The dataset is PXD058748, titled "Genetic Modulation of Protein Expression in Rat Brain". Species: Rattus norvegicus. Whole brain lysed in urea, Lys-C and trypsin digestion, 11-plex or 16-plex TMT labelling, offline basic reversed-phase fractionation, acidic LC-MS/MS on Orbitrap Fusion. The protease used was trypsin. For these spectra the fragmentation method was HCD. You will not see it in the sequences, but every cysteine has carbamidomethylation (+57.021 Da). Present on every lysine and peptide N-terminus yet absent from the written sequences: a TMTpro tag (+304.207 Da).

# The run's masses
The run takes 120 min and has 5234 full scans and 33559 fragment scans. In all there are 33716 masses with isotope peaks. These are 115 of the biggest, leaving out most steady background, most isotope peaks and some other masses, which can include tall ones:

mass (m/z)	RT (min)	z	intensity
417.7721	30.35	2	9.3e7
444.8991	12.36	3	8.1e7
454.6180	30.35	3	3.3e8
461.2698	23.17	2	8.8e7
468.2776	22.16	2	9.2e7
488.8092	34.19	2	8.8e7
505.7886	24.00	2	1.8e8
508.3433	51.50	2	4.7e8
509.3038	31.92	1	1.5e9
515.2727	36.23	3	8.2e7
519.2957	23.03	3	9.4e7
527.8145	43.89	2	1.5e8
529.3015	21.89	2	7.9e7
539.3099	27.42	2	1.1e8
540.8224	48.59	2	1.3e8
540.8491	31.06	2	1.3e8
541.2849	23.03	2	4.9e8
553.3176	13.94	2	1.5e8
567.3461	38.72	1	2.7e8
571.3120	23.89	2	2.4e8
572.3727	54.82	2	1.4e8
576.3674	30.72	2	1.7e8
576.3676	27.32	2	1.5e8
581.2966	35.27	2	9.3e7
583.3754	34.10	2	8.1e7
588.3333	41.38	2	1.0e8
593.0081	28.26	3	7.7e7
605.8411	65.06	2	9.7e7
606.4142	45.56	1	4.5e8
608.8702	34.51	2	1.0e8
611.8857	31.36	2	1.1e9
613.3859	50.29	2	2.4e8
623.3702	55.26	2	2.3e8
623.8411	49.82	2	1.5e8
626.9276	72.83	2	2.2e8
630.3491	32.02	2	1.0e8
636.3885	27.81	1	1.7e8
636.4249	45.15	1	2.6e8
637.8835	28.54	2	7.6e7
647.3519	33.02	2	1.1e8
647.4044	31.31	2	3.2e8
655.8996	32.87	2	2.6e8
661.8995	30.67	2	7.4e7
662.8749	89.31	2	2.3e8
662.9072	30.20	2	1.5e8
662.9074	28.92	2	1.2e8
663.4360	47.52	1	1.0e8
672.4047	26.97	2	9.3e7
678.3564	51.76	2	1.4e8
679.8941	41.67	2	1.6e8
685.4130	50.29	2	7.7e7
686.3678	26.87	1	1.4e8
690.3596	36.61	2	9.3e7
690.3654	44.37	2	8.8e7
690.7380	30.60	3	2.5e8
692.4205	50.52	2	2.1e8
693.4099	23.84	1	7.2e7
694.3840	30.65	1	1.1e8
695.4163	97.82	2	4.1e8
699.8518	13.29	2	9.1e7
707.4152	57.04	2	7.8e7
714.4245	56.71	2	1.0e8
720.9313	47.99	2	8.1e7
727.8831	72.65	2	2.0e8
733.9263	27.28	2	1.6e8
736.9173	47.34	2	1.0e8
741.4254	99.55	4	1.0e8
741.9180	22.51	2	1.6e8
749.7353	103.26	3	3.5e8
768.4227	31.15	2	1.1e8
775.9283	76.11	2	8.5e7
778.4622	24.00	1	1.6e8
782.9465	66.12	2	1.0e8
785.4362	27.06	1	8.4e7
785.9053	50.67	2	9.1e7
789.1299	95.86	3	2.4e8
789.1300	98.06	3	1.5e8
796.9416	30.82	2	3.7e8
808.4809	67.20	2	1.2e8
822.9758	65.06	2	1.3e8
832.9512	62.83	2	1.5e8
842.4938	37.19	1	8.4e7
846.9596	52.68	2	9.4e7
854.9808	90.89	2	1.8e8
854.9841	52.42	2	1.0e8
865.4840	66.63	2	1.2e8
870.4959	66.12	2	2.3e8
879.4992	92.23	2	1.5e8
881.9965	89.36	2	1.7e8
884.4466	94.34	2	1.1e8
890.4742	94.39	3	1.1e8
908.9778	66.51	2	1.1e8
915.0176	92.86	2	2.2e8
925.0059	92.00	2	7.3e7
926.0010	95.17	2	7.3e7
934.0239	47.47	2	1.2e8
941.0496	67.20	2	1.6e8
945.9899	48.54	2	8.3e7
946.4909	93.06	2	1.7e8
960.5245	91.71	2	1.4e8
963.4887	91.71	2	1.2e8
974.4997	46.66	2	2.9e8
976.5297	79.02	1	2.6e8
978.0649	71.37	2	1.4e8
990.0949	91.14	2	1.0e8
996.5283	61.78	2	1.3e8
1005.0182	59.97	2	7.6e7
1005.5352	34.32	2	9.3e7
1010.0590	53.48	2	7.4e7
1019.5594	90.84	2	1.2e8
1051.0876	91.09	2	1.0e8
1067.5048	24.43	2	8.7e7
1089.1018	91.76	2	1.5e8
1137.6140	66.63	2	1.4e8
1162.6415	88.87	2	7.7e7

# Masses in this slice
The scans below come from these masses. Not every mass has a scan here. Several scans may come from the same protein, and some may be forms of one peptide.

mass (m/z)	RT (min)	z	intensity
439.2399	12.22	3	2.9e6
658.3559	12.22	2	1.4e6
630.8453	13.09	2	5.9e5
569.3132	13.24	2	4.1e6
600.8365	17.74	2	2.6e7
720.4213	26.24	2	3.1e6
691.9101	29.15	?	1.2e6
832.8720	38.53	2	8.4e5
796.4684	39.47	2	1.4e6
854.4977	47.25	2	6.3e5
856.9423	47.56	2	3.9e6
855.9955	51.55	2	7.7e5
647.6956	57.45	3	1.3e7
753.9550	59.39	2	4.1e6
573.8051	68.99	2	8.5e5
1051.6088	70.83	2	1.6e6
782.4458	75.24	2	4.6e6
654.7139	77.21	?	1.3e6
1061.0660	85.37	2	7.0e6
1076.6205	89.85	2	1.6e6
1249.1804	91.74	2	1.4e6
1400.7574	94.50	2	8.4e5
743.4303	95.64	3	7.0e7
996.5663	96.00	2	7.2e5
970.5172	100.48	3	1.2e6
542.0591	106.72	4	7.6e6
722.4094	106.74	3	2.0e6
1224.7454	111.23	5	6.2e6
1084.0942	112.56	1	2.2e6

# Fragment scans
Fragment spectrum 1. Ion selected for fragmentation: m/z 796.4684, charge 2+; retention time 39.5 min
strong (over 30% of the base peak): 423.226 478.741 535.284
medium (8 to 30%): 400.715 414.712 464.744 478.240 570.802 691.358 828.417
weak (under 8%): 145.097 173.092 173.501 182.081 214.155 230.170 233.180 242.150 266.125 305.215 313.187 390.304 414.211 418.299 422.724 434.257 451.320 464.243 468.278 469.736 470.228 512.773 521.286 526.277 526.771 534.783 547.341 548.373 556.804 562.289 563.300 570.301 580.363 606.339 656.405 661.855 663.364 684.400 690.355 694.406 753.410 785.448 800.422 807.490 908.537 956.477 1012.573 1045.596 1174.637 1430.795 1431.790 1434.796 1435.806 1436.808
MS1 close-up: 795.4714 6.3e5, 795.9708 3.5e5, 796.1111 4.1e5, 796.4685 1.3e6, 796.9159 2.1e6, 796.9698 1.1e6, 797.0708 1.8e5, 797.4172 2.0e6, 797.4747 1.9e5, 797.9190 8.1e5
Annotation:
mz,ion
451.320,y(1)
694.406,y(3)
908.537,y(5)
1045.596,y(6)
1174.637,y(7)
418.299,b(1)
547.341,b(2)
684.400,b(3)
390.304,a(1)
656.405,a(3)
305.215,tag ion
Shortlist:
1. LEHLTENK (likely, 70%)
2. LEHTLENK (unlikely, 10%)
3. LEHLTNEK (unlikely, 5%)
Protein: Rho-associated protein kinase 1 (Rock1, Q63644), if the peptide is right

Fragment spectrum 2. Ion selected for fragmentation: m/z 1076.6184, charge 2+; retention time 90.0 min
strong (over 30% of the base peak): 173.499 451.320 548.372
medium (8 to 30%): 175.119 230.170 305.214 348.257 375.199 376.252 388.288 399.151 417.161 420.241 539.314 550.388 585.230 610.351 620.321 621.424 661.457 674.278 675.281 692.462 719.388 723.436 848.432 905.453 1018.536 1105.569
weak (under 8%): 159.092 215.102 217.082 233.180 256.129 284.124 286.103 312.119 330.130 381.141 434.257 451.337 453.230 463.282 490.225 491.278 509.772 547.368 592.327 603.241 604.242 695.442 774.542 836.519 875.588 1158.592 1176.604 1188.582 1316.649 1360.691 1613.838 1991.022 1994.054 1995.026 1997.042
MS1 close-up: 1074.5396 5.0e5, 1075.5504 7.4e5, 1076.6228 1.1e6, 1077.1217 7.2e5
Annotation:
mz,ion
451.320,y(1)
548.372,y(2)
661.457,y(3)
774.542,y(4)
875.588,y(5)
420.241,b(1)
491.278,b(2)
620.321,b(3)
719.388,b(4)
848.432,b(5)
905.453,b(6)
1018.536,b(7)
1105.569,b(8)
1176.604,b(9)
1158.592,b(9)-H2O
1360.691,b(11)-H2O
463.282,a(2)
592.327,a(3)
305.214,tag ion
Shortlist:
1. DAEVEGLSATTLLPK (confident, 99%)
Protein: Prenylated Rab acceptor protein 1 (Rabac1, O35394)

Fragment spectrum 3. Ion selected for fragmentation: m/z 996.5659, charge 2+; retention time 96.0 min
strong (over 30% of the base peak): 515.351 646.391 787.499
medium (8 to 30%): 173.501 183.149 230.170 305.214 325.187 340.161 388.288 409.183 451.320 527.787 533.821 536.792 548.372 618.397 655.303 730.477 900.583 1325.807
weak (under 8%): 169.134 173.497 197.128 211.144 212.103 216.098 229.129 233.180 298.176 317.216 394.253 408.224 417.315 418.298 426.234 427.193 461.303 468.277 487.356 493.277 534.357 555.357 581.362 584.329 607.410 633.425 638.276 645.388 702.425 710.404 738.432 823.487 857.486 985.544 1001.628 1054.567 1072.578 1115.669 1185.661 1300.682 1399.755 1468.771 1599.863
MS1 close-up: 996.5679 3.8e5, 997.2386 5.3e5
Annotation:
mz,ion
451.320,y(1)
548.372,y(2)
468.277,b(1)
581.362,b(2)
710.404,b(3)
823.487,b(4)
305.214,tag ion
Shortlist:
1. YIELFLNSCPK (probable, 90%)
Protein: G-rich sequence factor 1 (Grsf1, A0A8I6G4I5)

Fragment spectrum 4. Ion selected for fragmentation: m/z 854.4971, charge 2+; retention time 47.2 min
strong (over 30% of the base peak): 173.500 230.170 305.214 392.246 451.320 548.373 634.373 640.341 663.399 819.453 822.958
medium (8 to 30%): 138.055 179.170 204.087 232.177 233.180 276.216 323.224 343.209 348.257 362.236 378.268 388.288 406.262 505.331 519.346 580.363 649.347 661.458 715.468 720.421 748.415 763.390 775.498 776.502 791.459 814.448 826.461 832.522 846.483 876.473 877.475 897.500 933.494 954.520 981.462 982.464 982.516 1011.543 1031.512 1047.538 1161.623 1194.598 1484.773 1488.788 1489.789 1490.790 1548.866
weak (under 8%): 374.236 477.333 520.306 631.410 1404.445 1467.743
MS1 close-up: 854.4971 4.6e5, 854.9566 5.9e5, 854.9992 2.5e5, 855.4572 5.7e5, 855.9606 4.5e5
Annotation:
mz,ion
451.320,y(1)
548.373,y(2)
661.458,y(3)
775.498,y(4)
832.522,y(5)
392.246,b(1)
520.306,b(2)
649.347,b(3)
763.390,b(4)
876.473,b(5)
933.494,b(6)
1047.538,b(7)
305.214,tag ion
877.475,b(5) 13C
Shortlist:
1. SQENLGNLPK (confident, 99%)
Protein: Protein FAM234A (Fam234a, Q5M7W6)

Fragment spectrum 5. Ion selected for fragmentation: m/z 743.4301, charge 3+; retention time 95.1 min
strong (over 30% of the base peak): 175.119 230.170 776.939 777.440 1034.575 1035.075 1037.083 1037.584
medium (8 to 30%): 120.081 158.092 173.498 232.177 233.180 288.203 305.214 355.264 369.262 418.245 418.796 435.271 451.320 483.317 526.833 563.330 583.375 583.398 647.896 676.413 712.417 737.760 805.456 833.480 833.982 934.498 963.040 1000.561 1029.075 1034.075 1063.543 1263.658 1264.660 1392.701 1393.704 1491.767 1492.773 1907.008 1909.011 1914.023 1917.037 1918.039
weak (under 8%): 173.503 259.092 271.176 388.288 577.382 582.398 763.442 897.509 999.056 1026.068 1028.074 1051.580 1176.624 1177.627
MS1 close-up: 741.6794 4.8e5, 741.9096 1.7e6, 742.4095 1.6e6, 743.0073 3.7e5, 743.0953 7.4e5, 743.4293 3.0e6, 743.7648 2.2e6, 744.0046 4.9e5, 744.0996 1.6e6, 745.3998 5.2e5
Annotation:
mz,ion
175.119,y(1)
288.203,y(2)
435.271,y(3)
563.330,y(4)
676.413,y(5)
805.456,y(6)
934.498,y(7)
1063.543,y(8)
1176.624,y(9)
1263.658,y(10)
1392.701,y(11)
1491.767,y(12)
369.262,b(1)^2
418.796,b(2)^2
483.317,b(3)^2
526.833,b(4)^2
583.375,b(5)^2
647.896,b(6)^2
712.417,b(7)^2
776.939,b(8)^2
833.480,b(9)^2
897.509,b(10)^2
158.092,y(1)-NH3
271.176,y(2)-NH3
418.245,y(3)-NH3
737.760,p-NH3^3
120.081,F immonium
305.214,tag ion
777.440,b(8)^2 13C
1177.627,y(9) 13C
1264.660,y(10) 13C
1393.704,y(11) 13C
1492.773,y(12) 13C
Shortlist:
1. KVESLEEEIQFLR (confident, 99%)
Protein: Glial fibrillary acidic protein (Gfap, P47819)

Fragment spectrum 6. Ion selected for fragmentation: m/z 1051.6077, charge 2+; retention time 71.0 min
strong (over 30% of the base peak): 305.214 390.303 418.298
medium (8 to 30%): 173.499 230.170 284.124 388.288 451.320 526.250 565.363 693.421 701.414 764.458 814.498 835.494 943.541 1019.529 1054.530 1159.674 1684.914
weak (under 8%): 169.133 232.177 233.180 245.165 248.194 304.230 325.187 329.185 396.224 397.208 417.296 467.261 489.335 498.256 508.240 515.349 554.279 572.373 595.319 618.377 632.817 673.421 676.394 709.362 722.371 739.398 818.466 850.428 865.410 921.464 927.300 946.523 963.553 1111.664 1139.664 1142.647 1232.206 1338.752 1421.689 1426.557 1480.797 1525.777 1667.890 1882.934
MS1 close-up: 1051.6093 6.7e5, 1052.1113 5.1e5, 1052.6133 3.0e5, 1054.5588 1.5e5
Annotation:
mz,ion
451.320,y(1)
565.363,y(2)
693.421,y(3)
764.458,y(4)
835.494,y(5)
963.553,y(6)
1159.674,y(8)
1684.914,y(13)
418.298,b(1)
515.349,b(2)
572.373,b(3)
701.414,b(4)
814.498,b(5)
943.541,b(6)
1139.664,b(8)
1338.752,b(10)
676.394,y(3)-NH3
818.466,y(5)-NH3
946.523,y(6)-NH3
1142.647,y(8)-NH3
1667.890,y(13)-NH3
390.303,a(1)
673.421,a(4)
1111.664,a(8)
284.124,int(PGE)
325.187,int(PVQ)
396.224,int(PVQA)
397.208,int(PGEL)
467.261,int(PVQAA)
526.250,int(PGELE)
595.319,int(PVQAAQ)
305.214,tag ion
Shortlist:
1. LPGELEPVQAAQNK (confident, 99%)
Protein: Eukaryotic translation initiation factor 3 subunit G (Eif3g, Q5RK09)

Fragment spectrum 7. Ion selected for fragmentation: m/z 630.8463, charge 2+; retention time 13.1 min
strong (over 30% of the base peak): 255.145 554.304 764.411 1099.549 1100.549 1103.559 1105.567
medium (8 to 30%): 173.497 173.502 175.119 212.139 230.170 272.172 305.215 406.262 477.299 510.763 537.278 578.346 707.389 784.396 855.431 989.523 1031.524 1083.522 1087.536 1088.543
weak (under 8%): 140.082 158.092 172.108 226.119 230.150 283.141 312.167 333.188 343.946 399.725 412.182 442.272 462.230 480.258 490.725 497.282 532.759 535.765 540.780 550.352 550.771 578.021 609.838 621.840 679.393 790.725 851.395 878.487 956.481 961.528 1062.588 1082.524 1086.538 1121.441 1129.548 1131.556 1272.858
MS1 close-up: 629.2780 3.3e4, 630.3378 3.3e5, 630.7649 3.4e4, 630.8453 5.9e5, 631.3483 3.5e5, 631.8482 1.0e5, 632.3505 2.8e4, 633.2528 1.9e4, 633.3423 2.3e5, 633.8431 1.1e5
Annotation:
mz,ion
175.119,y(1)
272.172,y(2)
497.282,y(4)
554.304,y(5)
784.396,y(7)
855.431,y(8)
406.262,b(1)
477.299,b(2)
578.346,b(3)
707.389,b(4)
764.411,b(5)
989.523,b(7)
158.092,y(1)-NH3
255.145,y(2)-NH3
480.258,y(4)-NH3
537.278,y(5)-NH3
550.352,a(3)
679.393,a(4)
961.528,a(7)
621.840,p-H2O^2
283.141,int(GPQ)
412.182,int(EGPQ)
305.215,tag ion
Shortlist:
1. TATEGPQPR (confident, 99%)
Protein: NMDA receptor synaptonuclear signaling and neuronal migration factor (Nsmf, Q9EPI6)

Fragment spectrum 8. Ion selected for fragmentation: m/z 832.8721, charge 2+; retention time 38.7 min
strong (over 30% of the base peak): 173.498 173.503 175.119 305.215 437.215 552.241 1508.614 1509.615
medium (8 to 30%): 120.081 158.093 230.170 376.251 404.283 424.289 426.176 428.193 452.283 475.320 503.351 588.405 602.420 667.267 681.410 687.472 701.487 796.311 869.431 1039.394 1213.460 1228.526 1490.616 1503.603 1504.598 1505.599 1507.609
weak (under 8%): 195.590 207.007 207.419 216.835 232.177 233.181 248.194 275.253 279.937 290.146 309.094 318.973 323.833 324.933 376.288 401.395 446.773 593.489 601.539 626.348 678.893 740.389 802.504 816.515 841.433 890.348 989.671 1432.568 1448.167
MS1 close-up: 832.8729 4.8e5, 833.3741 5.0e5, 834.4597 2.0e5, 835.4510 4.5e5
Annotation:
mz,ion
175.119,y(1)
290.146,y(2)
437.215,y(3)
552.241,y(4)
667.267,y(5)
796.311,y(6)
1039.394,y(9)
1213.460,y(11)
452.283,b(1)
626.348,b(3)
740.389,b(5)
869.431,b(6)
1228.526,b(9)
1490.616,b(11)
158.093,y(1)-NH3
424.289,a(1)
841.433,a(6)
120.081,F immonium
305.215,tag ion
Shortlist:
1. FSSGGEEDDFDR (confident, 99%)
Protein: Similar to mKIAA0843 protein (Predicted), isoform CRA_a (RGD1565118_predicted, A6IXJ2)

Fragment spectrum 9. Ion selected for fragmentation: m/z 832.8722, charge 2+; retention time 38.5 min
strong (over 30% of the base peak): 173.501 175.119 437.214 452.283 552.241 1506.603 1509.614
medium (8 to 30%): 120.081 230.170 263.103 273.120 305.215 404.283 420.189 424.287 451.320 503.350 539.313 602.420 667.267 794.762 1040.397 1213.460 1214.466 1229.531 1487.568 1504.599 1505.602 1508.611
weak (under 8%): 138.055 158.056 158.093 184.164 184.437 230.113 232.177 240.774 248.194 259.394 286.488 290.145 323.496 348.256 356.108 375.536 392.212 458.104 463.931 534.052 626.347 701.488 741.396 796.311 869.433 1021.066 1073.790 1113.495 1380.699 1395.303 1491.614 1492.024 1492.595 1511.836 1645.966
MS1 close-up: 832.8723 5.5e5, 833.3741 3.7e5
Same precursor as scan 8 and at about the same time. Recurring here: that scan's b(6), y(1), y(2), y(3), y(4), y(5), y(6) and y(11).
Annotation:
mz,ion
175.119,y(1)
290.145,y(2)
437.214,y(3)
552.241,y(4)
667.267,y(5)
796.311,y(6)
1213.460,y(11)
452.283,b(1)
539.313,b(2)
626.347,b(3)
869.433,b(6)
1113.495,b(8)
158.093,y(1)-NH3
273.120,y(2)-NH3
420.189,y(3)-NH3
424.287,a(1)
263.103,int(DF)
120.081,F immonium
305.215,tag ion
1214.466,y(11) 13C
Shortlist:
1. FSSGGEEDDFDR (confident, 99%)
Protein: Similar to mKIAA0843 protein (Predicted), isoform CRA_a (RGD1565118_predicted, A6IXJ2)

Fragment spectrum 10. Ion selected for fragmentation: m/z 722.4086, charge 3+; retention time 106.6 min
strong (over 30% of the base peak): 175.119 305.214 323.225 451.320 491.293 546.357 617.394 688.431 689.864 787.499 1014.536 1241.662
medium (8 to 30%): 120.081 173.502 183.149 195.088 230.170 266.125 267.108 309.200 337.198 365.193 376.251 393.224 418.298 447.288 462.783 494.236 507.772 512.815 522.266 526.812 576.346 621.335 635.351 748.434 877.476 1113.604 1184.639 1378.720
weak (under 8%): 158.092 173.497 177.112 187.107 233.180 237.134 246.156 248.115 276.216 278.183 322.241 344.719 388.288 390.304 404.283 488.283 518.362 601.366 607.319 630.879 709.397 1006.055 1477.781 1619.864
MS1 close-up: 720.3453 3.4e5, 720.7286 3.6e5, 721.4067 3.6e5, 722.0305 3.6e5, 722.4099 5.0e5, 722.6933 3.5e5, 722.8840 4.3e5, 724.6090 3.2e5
Annotation:
mz,ion
175.119,y(1)
246.156,y(2)
393.224,y(3)
522.266,y(4)
635.351,y(5)
748.434,y(6)
877.476,y(7)
1014.536,y(8)
507.772,y(8)^2
1113.604,y(9)
1184.639,y(10)
1241.662,y(11)
621.335,y(11)^2
1378.720,y(12)
689.864,y(12)^2
1477.781,y(13)
1619.864,y(15)
376.251,b(1)
447.288,b(2)
546.357,b(3)
617.394,b(4)
688.431,b(5)
787.499,b(6)
462.783,b(7)^2
491.293,b(8)^2
526.812,b(9)^2
576.346,b(10)^2
709.397,b(12)^2
158.092,y(1)-NH3
518.362,a(3)
195.088,int(HG)
237.134,int(VH)
266.125,int(HGA)
267.108,int(HE)
365.193,int(AVHG)
120.081,F immonium
305.214,tag ion
Shortlist:
1. AAVAAVHGAVHELLEFAR (confident, 99%)
Protein: Breast cancer anti-estrogen resistance protein 1 (Bcar1, Q63767)

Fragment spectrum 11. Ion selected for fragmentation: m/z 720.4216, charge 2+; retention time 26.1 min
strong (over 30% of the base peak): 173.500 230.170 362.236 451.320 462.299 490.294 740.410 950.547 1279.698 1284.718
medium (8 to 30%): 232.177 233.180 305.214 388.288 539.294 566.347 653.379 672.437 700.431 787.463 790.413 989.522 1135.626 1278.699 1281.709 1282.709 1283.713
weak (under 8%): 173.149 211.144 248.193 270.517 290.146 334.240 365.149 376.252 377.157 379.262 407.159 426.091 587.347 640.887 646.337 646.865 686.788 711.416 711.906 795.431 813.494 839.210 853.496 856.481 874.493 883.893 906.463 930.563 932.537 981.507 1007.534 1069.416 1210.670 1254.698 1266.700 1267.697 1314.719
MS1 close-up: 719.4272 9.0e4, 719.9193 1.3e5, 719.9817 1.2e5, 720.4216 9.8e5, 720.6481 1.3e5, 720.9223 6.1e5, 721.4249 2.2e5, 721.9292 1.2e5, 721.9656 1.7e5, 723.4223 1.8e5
Annotation:
mz,ion
451.320,y(1)
566.347,y(2)
653.379,y(3)
740.410,y(4)
853.496,y(5)
950.547,y(6)
362.236,b(1)
490.294,b(2)
587.347,b(3)
700.431,b(4)
787.463,b(5)
874.493,b(6)
989.522,b(7)
932.537,y(6)-H2O
856.481,b(6)-H2O
334.240,a(1)
462.299,a(2)
672.437,a(4)
711.416,p-H2O^2
711.906,p-NH3^2
211.144,int(PL)
305.214,tag ion
Shortlist:
1. GQPLSSDK (confident, 99%)
Protein: Igh-6 protein (Igh-6, Q569B3)

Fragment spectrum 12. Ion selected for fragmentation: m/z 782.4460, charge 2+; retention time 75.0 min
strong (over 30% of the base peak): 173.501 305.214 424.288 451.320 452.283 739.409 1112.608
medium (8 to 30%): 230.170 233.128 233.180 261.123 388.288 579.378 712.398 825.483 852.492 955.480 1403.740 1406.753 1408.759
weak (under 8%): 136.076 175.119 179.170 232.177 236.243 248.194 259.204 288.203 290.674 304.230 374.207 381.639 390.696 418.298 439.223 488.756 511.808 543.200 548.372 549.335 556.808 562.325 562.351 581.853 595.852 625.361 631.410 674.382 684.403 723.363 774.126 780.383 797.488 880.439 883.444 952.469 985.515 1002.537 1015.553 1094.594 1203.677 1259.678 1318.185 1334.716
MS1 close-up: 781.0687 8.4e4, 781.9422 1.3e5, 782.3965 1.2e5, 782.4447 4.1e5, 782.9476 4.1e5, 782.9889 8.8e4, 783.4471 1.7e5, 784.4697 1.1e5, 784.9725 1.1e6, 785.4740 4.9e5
Annotation:
mz,ion
451.320,y(1)
579.378,y(2)
739.409,y(3)
852.492,y(4)
1015.553,y(5)
1112.608,y(6)
556.808,y(6)^2
452.283,b(1)
549.335,b(2)
712.398,b(3)
825.483,b(4)
985.515,b(5)
562.351,y(2)-NH3
424.288,a(1)
684.403,a(3)
797.488,a(4)
233.128,int(PY-CO)
261.123,int(PY)
374.207,int(PYL)
136.076,Y immonium
305.214,tag ion
Shortlist:
1. FPYLCQK (confident, 99%)
Protein: Sodium-dependent neutral amino acid transporter SLC6A17 (Slc6a17, P31662) (or a close relative)

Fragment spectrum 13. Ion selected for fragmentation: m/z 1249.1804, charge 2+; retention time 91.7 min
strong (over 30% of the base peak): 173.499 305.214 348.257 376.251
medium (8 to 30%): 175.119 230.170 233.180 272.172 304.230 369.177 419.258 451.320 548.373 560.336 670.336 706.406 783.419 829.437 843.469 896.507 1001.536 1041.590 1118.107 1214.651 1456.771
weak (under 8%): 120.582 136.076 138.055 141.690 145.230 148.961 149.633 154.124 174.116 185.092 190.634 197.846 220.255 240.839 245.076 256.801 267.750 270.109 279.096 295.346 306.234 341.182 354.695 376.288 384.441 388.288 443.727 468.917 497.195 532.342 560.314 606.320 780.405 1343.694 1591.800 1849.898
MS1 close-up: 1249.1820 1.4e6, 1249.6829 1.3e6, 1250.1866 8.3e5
Annotation:
mz,ion
175.119,y(1)
560.314,y(5)
843.469,y(8)
1001.536,y(10)
1214.651,y(12)
1343.694,y(13)
1456.771,y(14)
376.251,b(1)
560.336,b(3)
829.437,b(6)
1041.590,b(8)
348.257,a(1)
532.342,a(3)
270.109,int(PGD)
341.182,int(PVSG)
369.177,int(PGDV)
305.214,tag ion
Shortlist:
1. APSPGDVLLEVNGTPVSGLTNR (probable, 90%)
Protein: Membrane-associated guanylate kinase, WW and PDZ domain-containing protein 3 (Magi3, Q9JK71)

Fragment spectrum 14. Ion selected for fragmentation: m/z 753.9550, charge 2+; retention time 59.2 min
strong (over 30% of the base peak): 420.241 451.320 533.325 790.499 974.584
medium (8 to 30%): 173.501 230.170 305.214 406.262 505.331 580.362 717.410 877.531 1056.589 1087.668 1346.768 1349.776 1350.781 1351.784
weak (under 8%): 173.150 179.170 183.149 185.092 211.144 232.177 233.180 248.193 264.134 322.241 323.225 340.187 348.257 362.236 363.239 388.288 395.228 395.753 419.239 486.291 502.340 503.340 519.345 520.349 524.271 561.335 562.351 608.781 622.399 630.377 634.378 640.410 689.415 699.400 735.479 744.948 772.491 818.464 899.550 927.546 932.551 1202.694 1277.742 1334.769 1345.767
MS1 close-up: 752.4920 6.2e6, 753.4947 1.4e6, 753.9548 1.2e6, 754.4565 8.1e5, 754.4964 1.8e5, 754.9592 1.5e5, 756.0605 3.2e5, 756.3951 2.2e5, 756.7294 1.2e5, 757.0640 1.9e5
Annotation:
mz,ion
451.320,y(1)
580.362,y(2)
790.499,y(4)
395.753,y(4)^2
877.531,y(5)
974.584,y(6)
1087.668,y(7)
420.241,b(1)
533.325,b(2)
630.377,b(3)
717.410,b(4)
927.546,b(6)
1056.589,b(7)
562.351,y(2)-H2O
772.491,y(4)-H2O
699.400,b(4)-H2O
505.331,a(2)
689.415,a(4)
899.550,a(6)
744.948,p-H2O^2
183.149,int(LP-CO)
185.092,int(PS)
211.144,int(LP)
340.187,int(PIE)
395.228,int(LPSP)
524.271,int(PSPIE)
305.214,tag ion
Shortlist:
1. DLPSPIEK (confident, 99%)
Protein: Ig gamma-2C chain C region (P20762)

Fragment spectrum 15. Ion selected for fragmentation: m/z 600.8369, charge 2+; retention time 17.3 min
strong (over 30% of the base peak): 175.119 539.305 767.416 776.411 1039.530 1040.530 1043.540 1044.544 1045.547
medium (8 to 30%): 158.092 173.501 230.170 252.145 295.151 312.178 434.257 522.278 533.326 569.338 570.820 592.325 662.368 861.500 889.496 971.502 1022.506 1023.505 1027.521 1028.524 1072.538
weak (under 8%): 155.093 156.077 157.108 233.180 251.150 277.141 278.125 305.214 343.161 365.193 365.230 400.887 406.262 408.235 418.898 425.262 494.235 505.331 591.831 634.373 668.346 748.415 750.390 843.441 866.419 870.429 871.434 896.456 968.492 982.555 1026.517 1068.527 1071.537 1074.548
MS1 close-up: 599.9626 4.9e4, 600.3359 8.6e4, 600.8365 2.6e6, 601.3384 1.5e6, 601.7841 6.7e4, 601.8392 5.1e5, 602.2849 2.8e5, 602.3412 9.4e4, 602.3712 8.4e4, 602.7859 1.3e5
Annotation:
mz,ion
175.119,y(1)
312.178,y(2)
425.262,y(3)
539.305,y(4)
668.346,y(5)
767.416,y(6)
434.257,b(1)
533.326,b(2)
662.368,b(3)
776.411,b(4)
889.496,b(5)
157.108,y(1)-H2O
158.092,y(1)-NH3
295.151,y(2)-NH3
408.235,y(3)-NH3
522.278,y(4)-NH3
750.390,y(6)-NH3
406.262,a(1)
505.331,a(2)
634.373,a(3)
748.415,a(4)
861.500,a(5)
591.831,p-H2O^2
592.325,p-NH3^2
251.150,int(IH)
343.161,int(VEN)
365.193,int(NIH)
494.235,int(ENIH)
305.214,tag ion
Shortlist:
1. EVENIHR (possible, 40%)
2. EVNEIHR (unlikely, 30%)

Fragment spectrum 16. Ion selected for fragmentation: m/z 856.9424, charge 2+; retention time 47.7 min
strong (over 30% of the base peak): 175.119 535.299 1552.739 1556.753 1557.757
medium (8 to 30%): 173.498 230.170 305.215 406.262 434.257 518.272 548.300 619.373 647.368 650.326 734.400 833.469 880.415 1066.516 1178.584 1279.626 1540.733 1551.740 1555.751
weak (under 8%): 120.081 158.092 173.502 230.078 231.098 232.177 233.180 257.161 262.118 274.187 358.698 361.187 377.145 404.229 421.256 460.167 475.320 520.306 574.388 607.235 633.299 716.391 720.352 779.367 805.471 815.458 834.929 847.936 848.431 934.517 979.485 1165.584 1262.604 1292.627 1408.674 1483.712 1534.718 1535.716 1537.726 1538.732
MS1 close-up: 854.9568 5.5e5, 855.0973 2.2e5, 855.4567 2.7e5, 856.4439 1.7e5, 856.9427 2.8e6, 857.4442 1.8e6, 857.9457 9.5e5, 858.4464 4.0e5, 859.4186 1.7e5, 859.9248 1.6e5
Annotation:
mz,ion
175.119,y(1)
274.187,y(2)
421.256,y(3)
535.299,y(4)
650.326,y(5)
779.367,y(6)
880.415,y(7)
979.485,y(8)
1066.516,y(9)
1165.584,y(10)
1279.626,y(11)
434.257,b(1)
548.300,b(2)
647.368,b(3)
734.400,b(4)
833.469,b(5)
934.517,b(6)
1178.584,b(8)
1292.627,b(9)
158.092,y(1)-NH3
257.161,y(2)-NH3
404.229,y(3)-NH3
518.272,y(4)-NH3
633.299,y(5)-NH3
1262.604,y(11)-NH3
716.391,b(4)-H2O
815.458,b(5)-H2O
406.262,a(1)
520.306,a(2)
619.373,a(3)
805.471,a(5)
847.936,p-H2O^2
848.431,p-NH3^2
230.078,int(DN)
231.098,int(TE)
262.118,int(NF)
361.187,int(NFV)
377.145,int(DNF)
460.167,int(TEDN)
120.081,F immonium
305.215,tag ion
Shortlist:
1. ENVSVTEDNFVR (confident, 99%)
Protein: Crystallin zeta like 1 (Cryzl1, Q5XI39)

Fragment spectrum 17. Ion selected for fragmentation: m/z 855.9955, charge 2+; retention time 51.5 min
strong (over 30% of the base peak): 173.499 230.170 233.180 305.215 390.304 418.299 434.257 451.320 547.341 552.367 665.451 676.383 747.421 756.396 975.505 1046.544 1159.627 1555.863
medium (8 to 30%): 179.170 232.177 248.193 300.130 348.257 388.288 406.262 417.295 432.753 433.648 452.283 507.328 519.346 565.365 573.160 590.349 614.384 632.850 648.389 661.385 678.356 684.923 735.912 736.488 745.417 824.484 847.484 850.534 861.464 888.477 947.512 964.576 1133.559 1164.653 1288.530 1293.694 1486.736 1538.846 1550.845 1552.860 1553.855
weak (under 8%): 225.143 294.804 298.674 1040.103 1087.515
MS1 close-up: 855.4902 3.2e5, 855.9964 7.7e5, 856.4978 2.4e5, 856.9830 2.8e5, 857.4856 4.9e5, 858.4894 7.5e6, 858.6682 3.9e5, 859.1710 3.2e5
Annotation:
mz,ion
451.320,y(1)
552.367,y(2)
665.451,y(3)
736.488,y(4)
850.534,y(5)
964.576,y(6)
1164.653,y(8)
1293.694,y(9)
418.299,b(1)
547.341,b(2)
676.383,b(3)
747.421,b(4)
861.464,b(5)
975.505,b(6)
1046.544,b(7)
1159.627,b(8)
390.304,a(1)
519.346,a(2)
648.389,a(3)
947.512,a(6)
847.484,p-NH3^2
300.130,int(ANN)
305.215,tag ion
Shortlist:
1. LEEANNALTK (confident, 99%)
Protein: Rho-associated protein kinase 1 (Rock1, Q63644)

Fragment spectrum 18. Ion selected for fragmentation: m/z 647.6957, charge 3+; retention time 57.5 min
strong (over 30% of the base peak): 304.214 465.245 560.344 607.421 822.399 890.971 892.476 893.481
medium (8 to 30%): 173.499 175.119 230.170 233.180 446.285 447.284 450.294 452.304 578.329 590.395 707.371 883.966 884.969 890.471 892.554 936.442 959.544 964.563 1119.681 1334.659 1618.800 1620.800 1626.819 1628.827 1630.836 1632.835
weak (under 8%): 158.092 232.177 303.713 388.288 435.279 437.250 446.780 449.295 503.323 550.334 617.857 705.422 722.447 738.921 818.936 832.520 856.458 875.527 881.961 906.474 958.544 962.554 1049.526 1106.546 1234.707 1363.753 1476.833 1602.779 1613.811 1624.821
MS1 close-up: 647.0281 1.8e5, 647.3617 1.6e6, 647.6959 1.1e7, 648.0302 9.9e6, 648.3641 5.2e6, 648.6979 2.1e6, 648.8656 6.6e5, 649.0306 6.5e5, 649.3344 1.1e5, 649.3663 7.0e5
Annotation:
mz,ion
175.119,y(1)
607.421,y(2)
304.214,y(2)^2
722.447,y(3)
892.554,y(5)
446.780,y(5)^2
503.323,y(6)^2
1119.681,y(7)
560.344,y(7)^2
1234.707,y(8)
617.857,y(8)^2
1363.753,y(9)
1476.833,y(10)
738.921,y(10)^2
465.245,b(1)
578.329,b(2)
707.371,b(3)
822.399,b(4)
936.442,b(5)
1049.526,b(6)
1106.546,b(7)
1334.659,b(9)
158.092,y(1)-NH3
590.395,y(2)-NH3
705.422,y(3)-NH3
875.527,y(5)-NH3
437.250,a(1)
550.334,a(2)
Shortlist:
1. CLEDNLGIDKR (confident, 99%)
Protein: Excitatory amino acid transporter 2 (Slc1a2, P31596)

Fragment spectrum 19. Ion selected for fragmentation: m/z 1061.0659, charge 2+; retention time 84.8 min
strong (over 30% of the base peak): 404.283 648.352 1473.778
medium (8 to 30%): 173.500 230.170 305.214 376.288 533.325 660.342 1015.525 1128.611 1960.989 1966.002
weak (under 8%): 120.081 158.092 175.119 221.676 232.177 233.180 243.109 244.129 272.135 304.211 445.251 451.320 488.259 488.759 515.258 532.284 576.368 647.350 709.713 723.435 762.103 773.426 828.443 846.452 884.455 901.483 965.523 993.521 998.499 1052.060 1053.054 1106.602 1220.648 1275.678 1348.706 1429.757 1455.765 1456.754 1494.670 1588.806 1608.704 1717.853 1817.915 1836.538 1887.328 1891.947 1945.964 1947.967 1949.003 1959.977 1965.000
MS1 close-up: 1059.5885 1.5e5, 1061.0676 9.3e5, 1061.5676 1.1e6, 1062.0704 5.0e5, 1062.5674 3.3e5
Annotation:
mz,ion
175.119,y(1)
445.251,y(4)
532.284,y(5)
660.342,y(6)
773.426,y(7)
901.483,y(8)
1015.525,y(9)
1128.611,y(10)
1275.678,y(11)
1473.778,y(13)
1588.806,y(14)
1717.853,y(15)
404.283,b(1)
533.325,b(2)
648.352,b(3)
846.452,b(5)
993.521,b(6)
1106.602,b(7)
1220.648,b(8)
1348.706,b(9)
158.092,y(1)-NH3
272.135,y(2)-NH3
515.258,y(5)-NH3
884.455,y(8)-NH3
998.499,y(9)-NH3
1455.765,y(13)-H2O
1456.754,y(13)-NH3
828.443,b(5)-H2O
376.288,a(1)
965.523,a(6)
1052.060,p-H2O^2
243.109,int(NQ)
244.129,int(SGV)
120.081,F immonium
305.214,tag ion
Shortlist:
1. VEDPTFLNQLQSGVNR (confident, 99%)
Protein: Cytoplasmic dynein 1 heavy chain 1 (Dync1h1, P38650)

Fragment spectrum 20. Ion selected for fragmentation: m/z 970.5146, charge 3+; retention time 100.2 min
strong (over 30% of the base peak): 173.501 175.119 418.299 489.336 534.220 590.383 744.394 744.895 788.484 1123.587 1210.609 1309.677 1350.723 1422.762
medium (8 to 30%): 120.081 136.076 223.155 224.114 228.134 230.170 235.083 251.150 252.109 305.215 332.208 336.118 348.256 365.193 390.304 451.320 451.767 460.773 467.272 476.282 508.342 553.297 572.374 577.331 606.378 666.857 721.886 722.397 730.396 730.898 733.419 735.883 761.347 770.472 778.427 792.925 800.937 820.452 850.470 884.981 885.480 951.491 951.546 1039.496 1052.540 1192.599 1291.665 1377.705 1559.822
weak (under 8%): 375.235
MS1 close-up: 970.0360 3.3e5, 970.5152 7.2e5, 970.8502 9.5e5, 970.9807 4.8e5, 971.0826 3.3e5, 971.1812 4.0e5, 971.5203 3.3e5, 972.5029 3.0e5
Annotation:
mz,ion
175.119,y(1)
375.235,y(3)
476.282,y(4)
577.331,y(5)
733.419,y(7)
820.452,y(8)
951.491,y(9)
1052.540,y(10)
1210.609,y(12)
1309.677,y(13)
1422.762,y(14)
1559.822,y(15)
418.299,b(1)
489.336,b(2)
590.383,b(3)
788.484,b(5)
951.546,b(6)
1123.587,b(8)
1350.723,b(10)
744.394,b(11)^2
800.937,b(12)^2
850.470,b(13)^2
1192.599,y(12)-H2O
1291.665,y(13)-H2O
572.374,b(3)-H2O
770.472,b(5)-H2O
735.883,b(11)-NH3^2
884.981,b(14)-H2O^2
885.480,b(14)-NH3^2
390.304,a(1)
223.155,int(HL-CO)
224.114,int(NH-CO)
228.134,int(LN)
251.150,int(HL)
252.109,int(NH)
336.118,int(YGD)
365.193,int(LNH)
534.220,int(PTYGD)
136.076,Y immonium
305.215,tag ion
744.895,b(11)^2 13C
Shortlist:
1. LATPTYGDLNHLVSATMSGVTTSLR (confident, 99%)
Protein: Tubulin beta-3 chain (Tubb3, Q4QRB4)

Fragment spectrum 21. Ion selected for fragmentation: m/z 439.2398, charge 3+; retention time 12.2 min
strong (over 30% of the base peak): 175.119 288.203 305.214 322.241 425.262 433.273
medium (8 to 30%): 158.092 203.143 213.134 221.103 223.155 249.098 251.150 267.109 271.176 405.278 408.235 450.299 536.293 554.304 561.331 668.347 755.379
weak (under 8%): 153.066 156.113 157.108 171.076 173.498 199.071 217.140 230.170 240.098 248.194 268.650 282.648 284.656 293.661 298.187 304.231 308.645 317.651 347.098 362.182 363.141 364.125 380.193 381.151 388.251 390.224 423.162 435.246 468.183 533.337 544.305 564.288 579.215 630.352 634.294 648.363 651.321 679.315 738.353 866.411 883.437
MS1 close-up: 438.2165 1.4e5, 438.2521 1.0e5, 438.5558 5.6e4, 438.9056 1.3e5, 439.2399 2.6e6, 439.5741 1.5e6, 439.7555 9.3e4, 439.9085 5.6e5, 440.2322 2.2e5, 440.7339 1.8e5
Annotation:
mz,ion
175.119,y(1)
288.203,y(2)
425.262,y(3)
213.134,y(3)^2
554.304,y(4)
668.347,y(5)
755.379,y(6)
883.437,y(7)
433.273,b(1)
561.331,b(2)
648.363,b(3)
157.108,y(1)-H2O
158.092,y(1)-NH3
271.176,y(2)-NH3
408.235,y(3)-NH3
536.293,y(4)-H2O
268.650,y(4)-H2O^2
651.321,y(5)-NH3
738.353,y(6)-NH3
866.411,y(7)-NH3
544.305,b(2)-NH3
630.352,b(3)-H2O
405.278,a(1)
533.337,a(2)
223.155,int(HL-CO)
249.098,int(EH-H2O)
251.150,int(HL)
267.109,int(EH)
362.182,int(EHL-H2O)
363.141,int(NEH-H2O)
380.193,int(EHL)
381.151,int(NEH)
468.183,int(SNEH)
305.214,tag ion
Shortlist:
1. QQSNEHLR (confident, 99%)
Protein: Alpha-actinin-4 (Actn4, Q9QXQ0)

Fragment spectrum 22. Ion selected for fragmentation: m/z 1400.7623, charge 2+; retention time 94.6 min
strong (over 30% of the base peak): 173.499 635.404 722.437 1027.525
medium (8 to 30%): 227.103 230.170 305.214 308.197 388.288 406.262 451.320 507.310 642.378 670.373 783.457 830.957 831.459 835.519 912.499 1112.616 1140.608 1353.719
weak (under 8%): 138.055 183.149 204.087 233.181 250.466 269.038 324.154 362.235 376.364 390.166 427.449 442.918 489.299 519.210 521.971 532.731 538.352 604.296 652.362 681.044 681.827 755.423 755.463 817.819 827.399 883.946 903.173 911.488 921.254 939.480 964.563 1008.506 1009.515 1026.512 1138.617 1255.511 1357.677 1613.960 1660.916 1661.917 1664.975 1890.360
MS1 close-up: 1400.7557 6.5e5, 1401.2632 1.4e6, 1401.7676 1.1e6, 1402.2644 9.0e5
Annotation:
mz,ion
451.320,y(1)
538.352,y(2)
635.404,y(3)
722.437,y(4)
835.519,y(5)
964.563,y(6)
1353.719,y(9)
1660.916,y(12)
830.957,y(12)^2
406.262,b(1)
507.310,b(2)
670.373,b(3)
783.457,b(4)
912.499,b(5)
1027.525,b(6)
1140.608,b(7)
489.299,b(2)-H2O
652.362,b(3)-H2O
1009.515,b(6)-H2O
642.378,a(3)
755.463,a(4)
1112.616,a(7)
227.103,int(PE)
308.197,int(LPP)
390.166,int(PEY)
519.210,int(PEYE)
305.214,tag ion
831.459,y(12)^2 13C
1661.917,y(12) 13C
Shortlist:
1. TTYLEDLPPLPEYELSPSK (confident, 99%)
Protein: G-rich sequence factor 1 (Grsf1, A0A8I6G4I5)

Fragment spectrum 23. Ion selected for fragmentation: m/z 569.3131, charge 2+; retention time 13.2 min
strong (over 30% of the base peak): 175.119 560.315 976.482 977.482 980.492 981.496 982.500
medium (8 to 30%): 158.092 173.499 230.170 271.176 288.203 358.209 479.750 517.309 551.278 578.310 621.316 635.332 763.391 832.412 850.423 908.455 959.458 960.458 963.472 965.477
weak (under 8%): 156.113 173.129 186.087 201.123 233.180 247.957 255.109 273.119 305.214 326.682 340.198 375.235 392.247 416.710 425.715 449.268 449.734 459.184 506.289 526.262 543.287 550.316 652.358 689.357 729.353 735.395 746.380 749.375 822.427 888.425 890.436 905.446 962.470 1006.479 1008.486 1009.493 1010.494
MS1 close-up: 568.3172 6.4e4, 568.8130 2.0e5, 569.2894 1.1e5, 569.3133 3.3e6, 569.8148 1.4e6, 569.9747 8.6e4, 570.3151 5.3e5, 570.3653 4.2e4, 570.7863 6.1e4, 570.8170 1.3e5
Annotation:
mz,ion
175.119,y(1)
288.203,y(2)
375.235,y(3)
560.315,y(5)
746.380,y(7)
392.247,b(1)
578.310,b(3)
635.332,b(4)
763.391,b(5)
850.423,b(6)
158.092,y(1)-NH3
271.176,y(2)-NH3
358.209,y(3)-NH3
543.287,y(5)-NH3
729.353,y(7)-NH3
832.412,b(6)-H2O
550.316,a(3)
735.395,a(5)
822.427,a(6)
255.109,int(GQS-H2O)
273.119,int(GQS)
305.214,tag ion
Shortlist:
1. SADGQSIR (confident, 99%)
Protein: Retroelement silencing factor 1 (Resf1, A0ABK0LW17)

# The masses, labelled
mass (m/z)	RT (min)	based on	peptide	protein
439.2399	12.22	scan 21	QQSNEHLR	Actn4
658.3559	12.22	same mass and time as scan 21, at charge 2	QQSNEHLR	Actn4
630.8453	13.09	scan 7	TATEGPQPR	Nsmf
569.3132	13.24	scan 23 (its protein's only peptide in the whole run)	SADGQSIR	Resf1 (rests on one peptide)
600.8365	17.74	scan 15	EVENIHR (only a guess)	-
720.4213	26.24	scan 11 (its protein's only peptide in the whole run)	GQPLSSDK	Igh-6 (rests on one peptide)
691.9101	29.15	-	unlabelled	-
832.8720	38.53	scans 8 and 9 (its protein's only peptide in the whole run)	FSSGGEEDDFDR	Similar to mKIAA0843 protein (Predicted), isoform CRA_a (A6IXJ2) (rests on one peptide)
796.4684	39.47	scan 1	LEHLTENK (uncertain)	Rock1, if the peptide is right
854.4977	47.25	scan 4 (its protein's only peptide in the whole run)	SQENLGNLPK	Fam234a (rests on one peptide)
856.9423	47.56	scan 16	ENVSVTEDNFVR	Cryzl1
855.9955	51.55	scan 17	LEEANNALTK	Rock1
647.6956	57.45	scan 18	CLEDNLGIDKR	Slc1a2
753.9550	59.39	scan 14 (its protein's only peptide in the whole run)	DLPSPIEK	Ig gamma-2C chain C region (P20762) (rests on one peptide)
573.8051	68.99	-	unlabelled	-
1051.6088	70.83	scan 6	LPGELEPVQAAQNK	Eif3g
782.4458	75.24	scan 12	FPYLCQK	Slc6a17 (or a close relative)
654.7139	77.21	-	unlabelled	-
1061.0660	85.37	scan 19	VEDPTFLNQLQSGVNR	Dync1h1
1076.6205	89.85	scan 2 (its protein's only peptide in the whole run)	DAEVEGLSATTLLPK	Rabac1 (rests on one peptide)
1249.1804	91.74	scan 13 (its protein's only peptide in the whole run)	APSPGDVLLEVNGTPVSGLTNR	Magi3 (rests on one peptide)
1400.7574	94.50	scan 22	TTYLEDLPPLPEYELSPSK	Grsf1
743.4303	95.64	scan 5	KVESLEEEIQFLR	Gfap
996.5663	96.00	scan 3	YIELFLNSCPK	Grsf1
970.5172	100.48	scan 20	LATPTYGDLNHLVSATMSGVTTSLR	Tubb3
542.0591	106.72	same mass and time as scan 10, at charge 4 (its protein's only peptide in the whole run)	AAVAAVHGAVHELLEFAR	Bcar1 (rests on one peptide)
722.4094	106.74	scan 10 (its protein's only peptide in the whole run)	AAVAAVHGAVHELLEFAR	Bcar1 (rests on one peptide)
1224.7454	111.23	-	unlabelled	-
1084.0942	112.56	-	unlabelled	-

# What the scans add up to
- Scans 3 and 22: 2 peptides of G-rich sequence factor 1 (Grsf1, A0A8I6G4I5). These scans cover residues 268-286 and 613-623 of its 625 residues.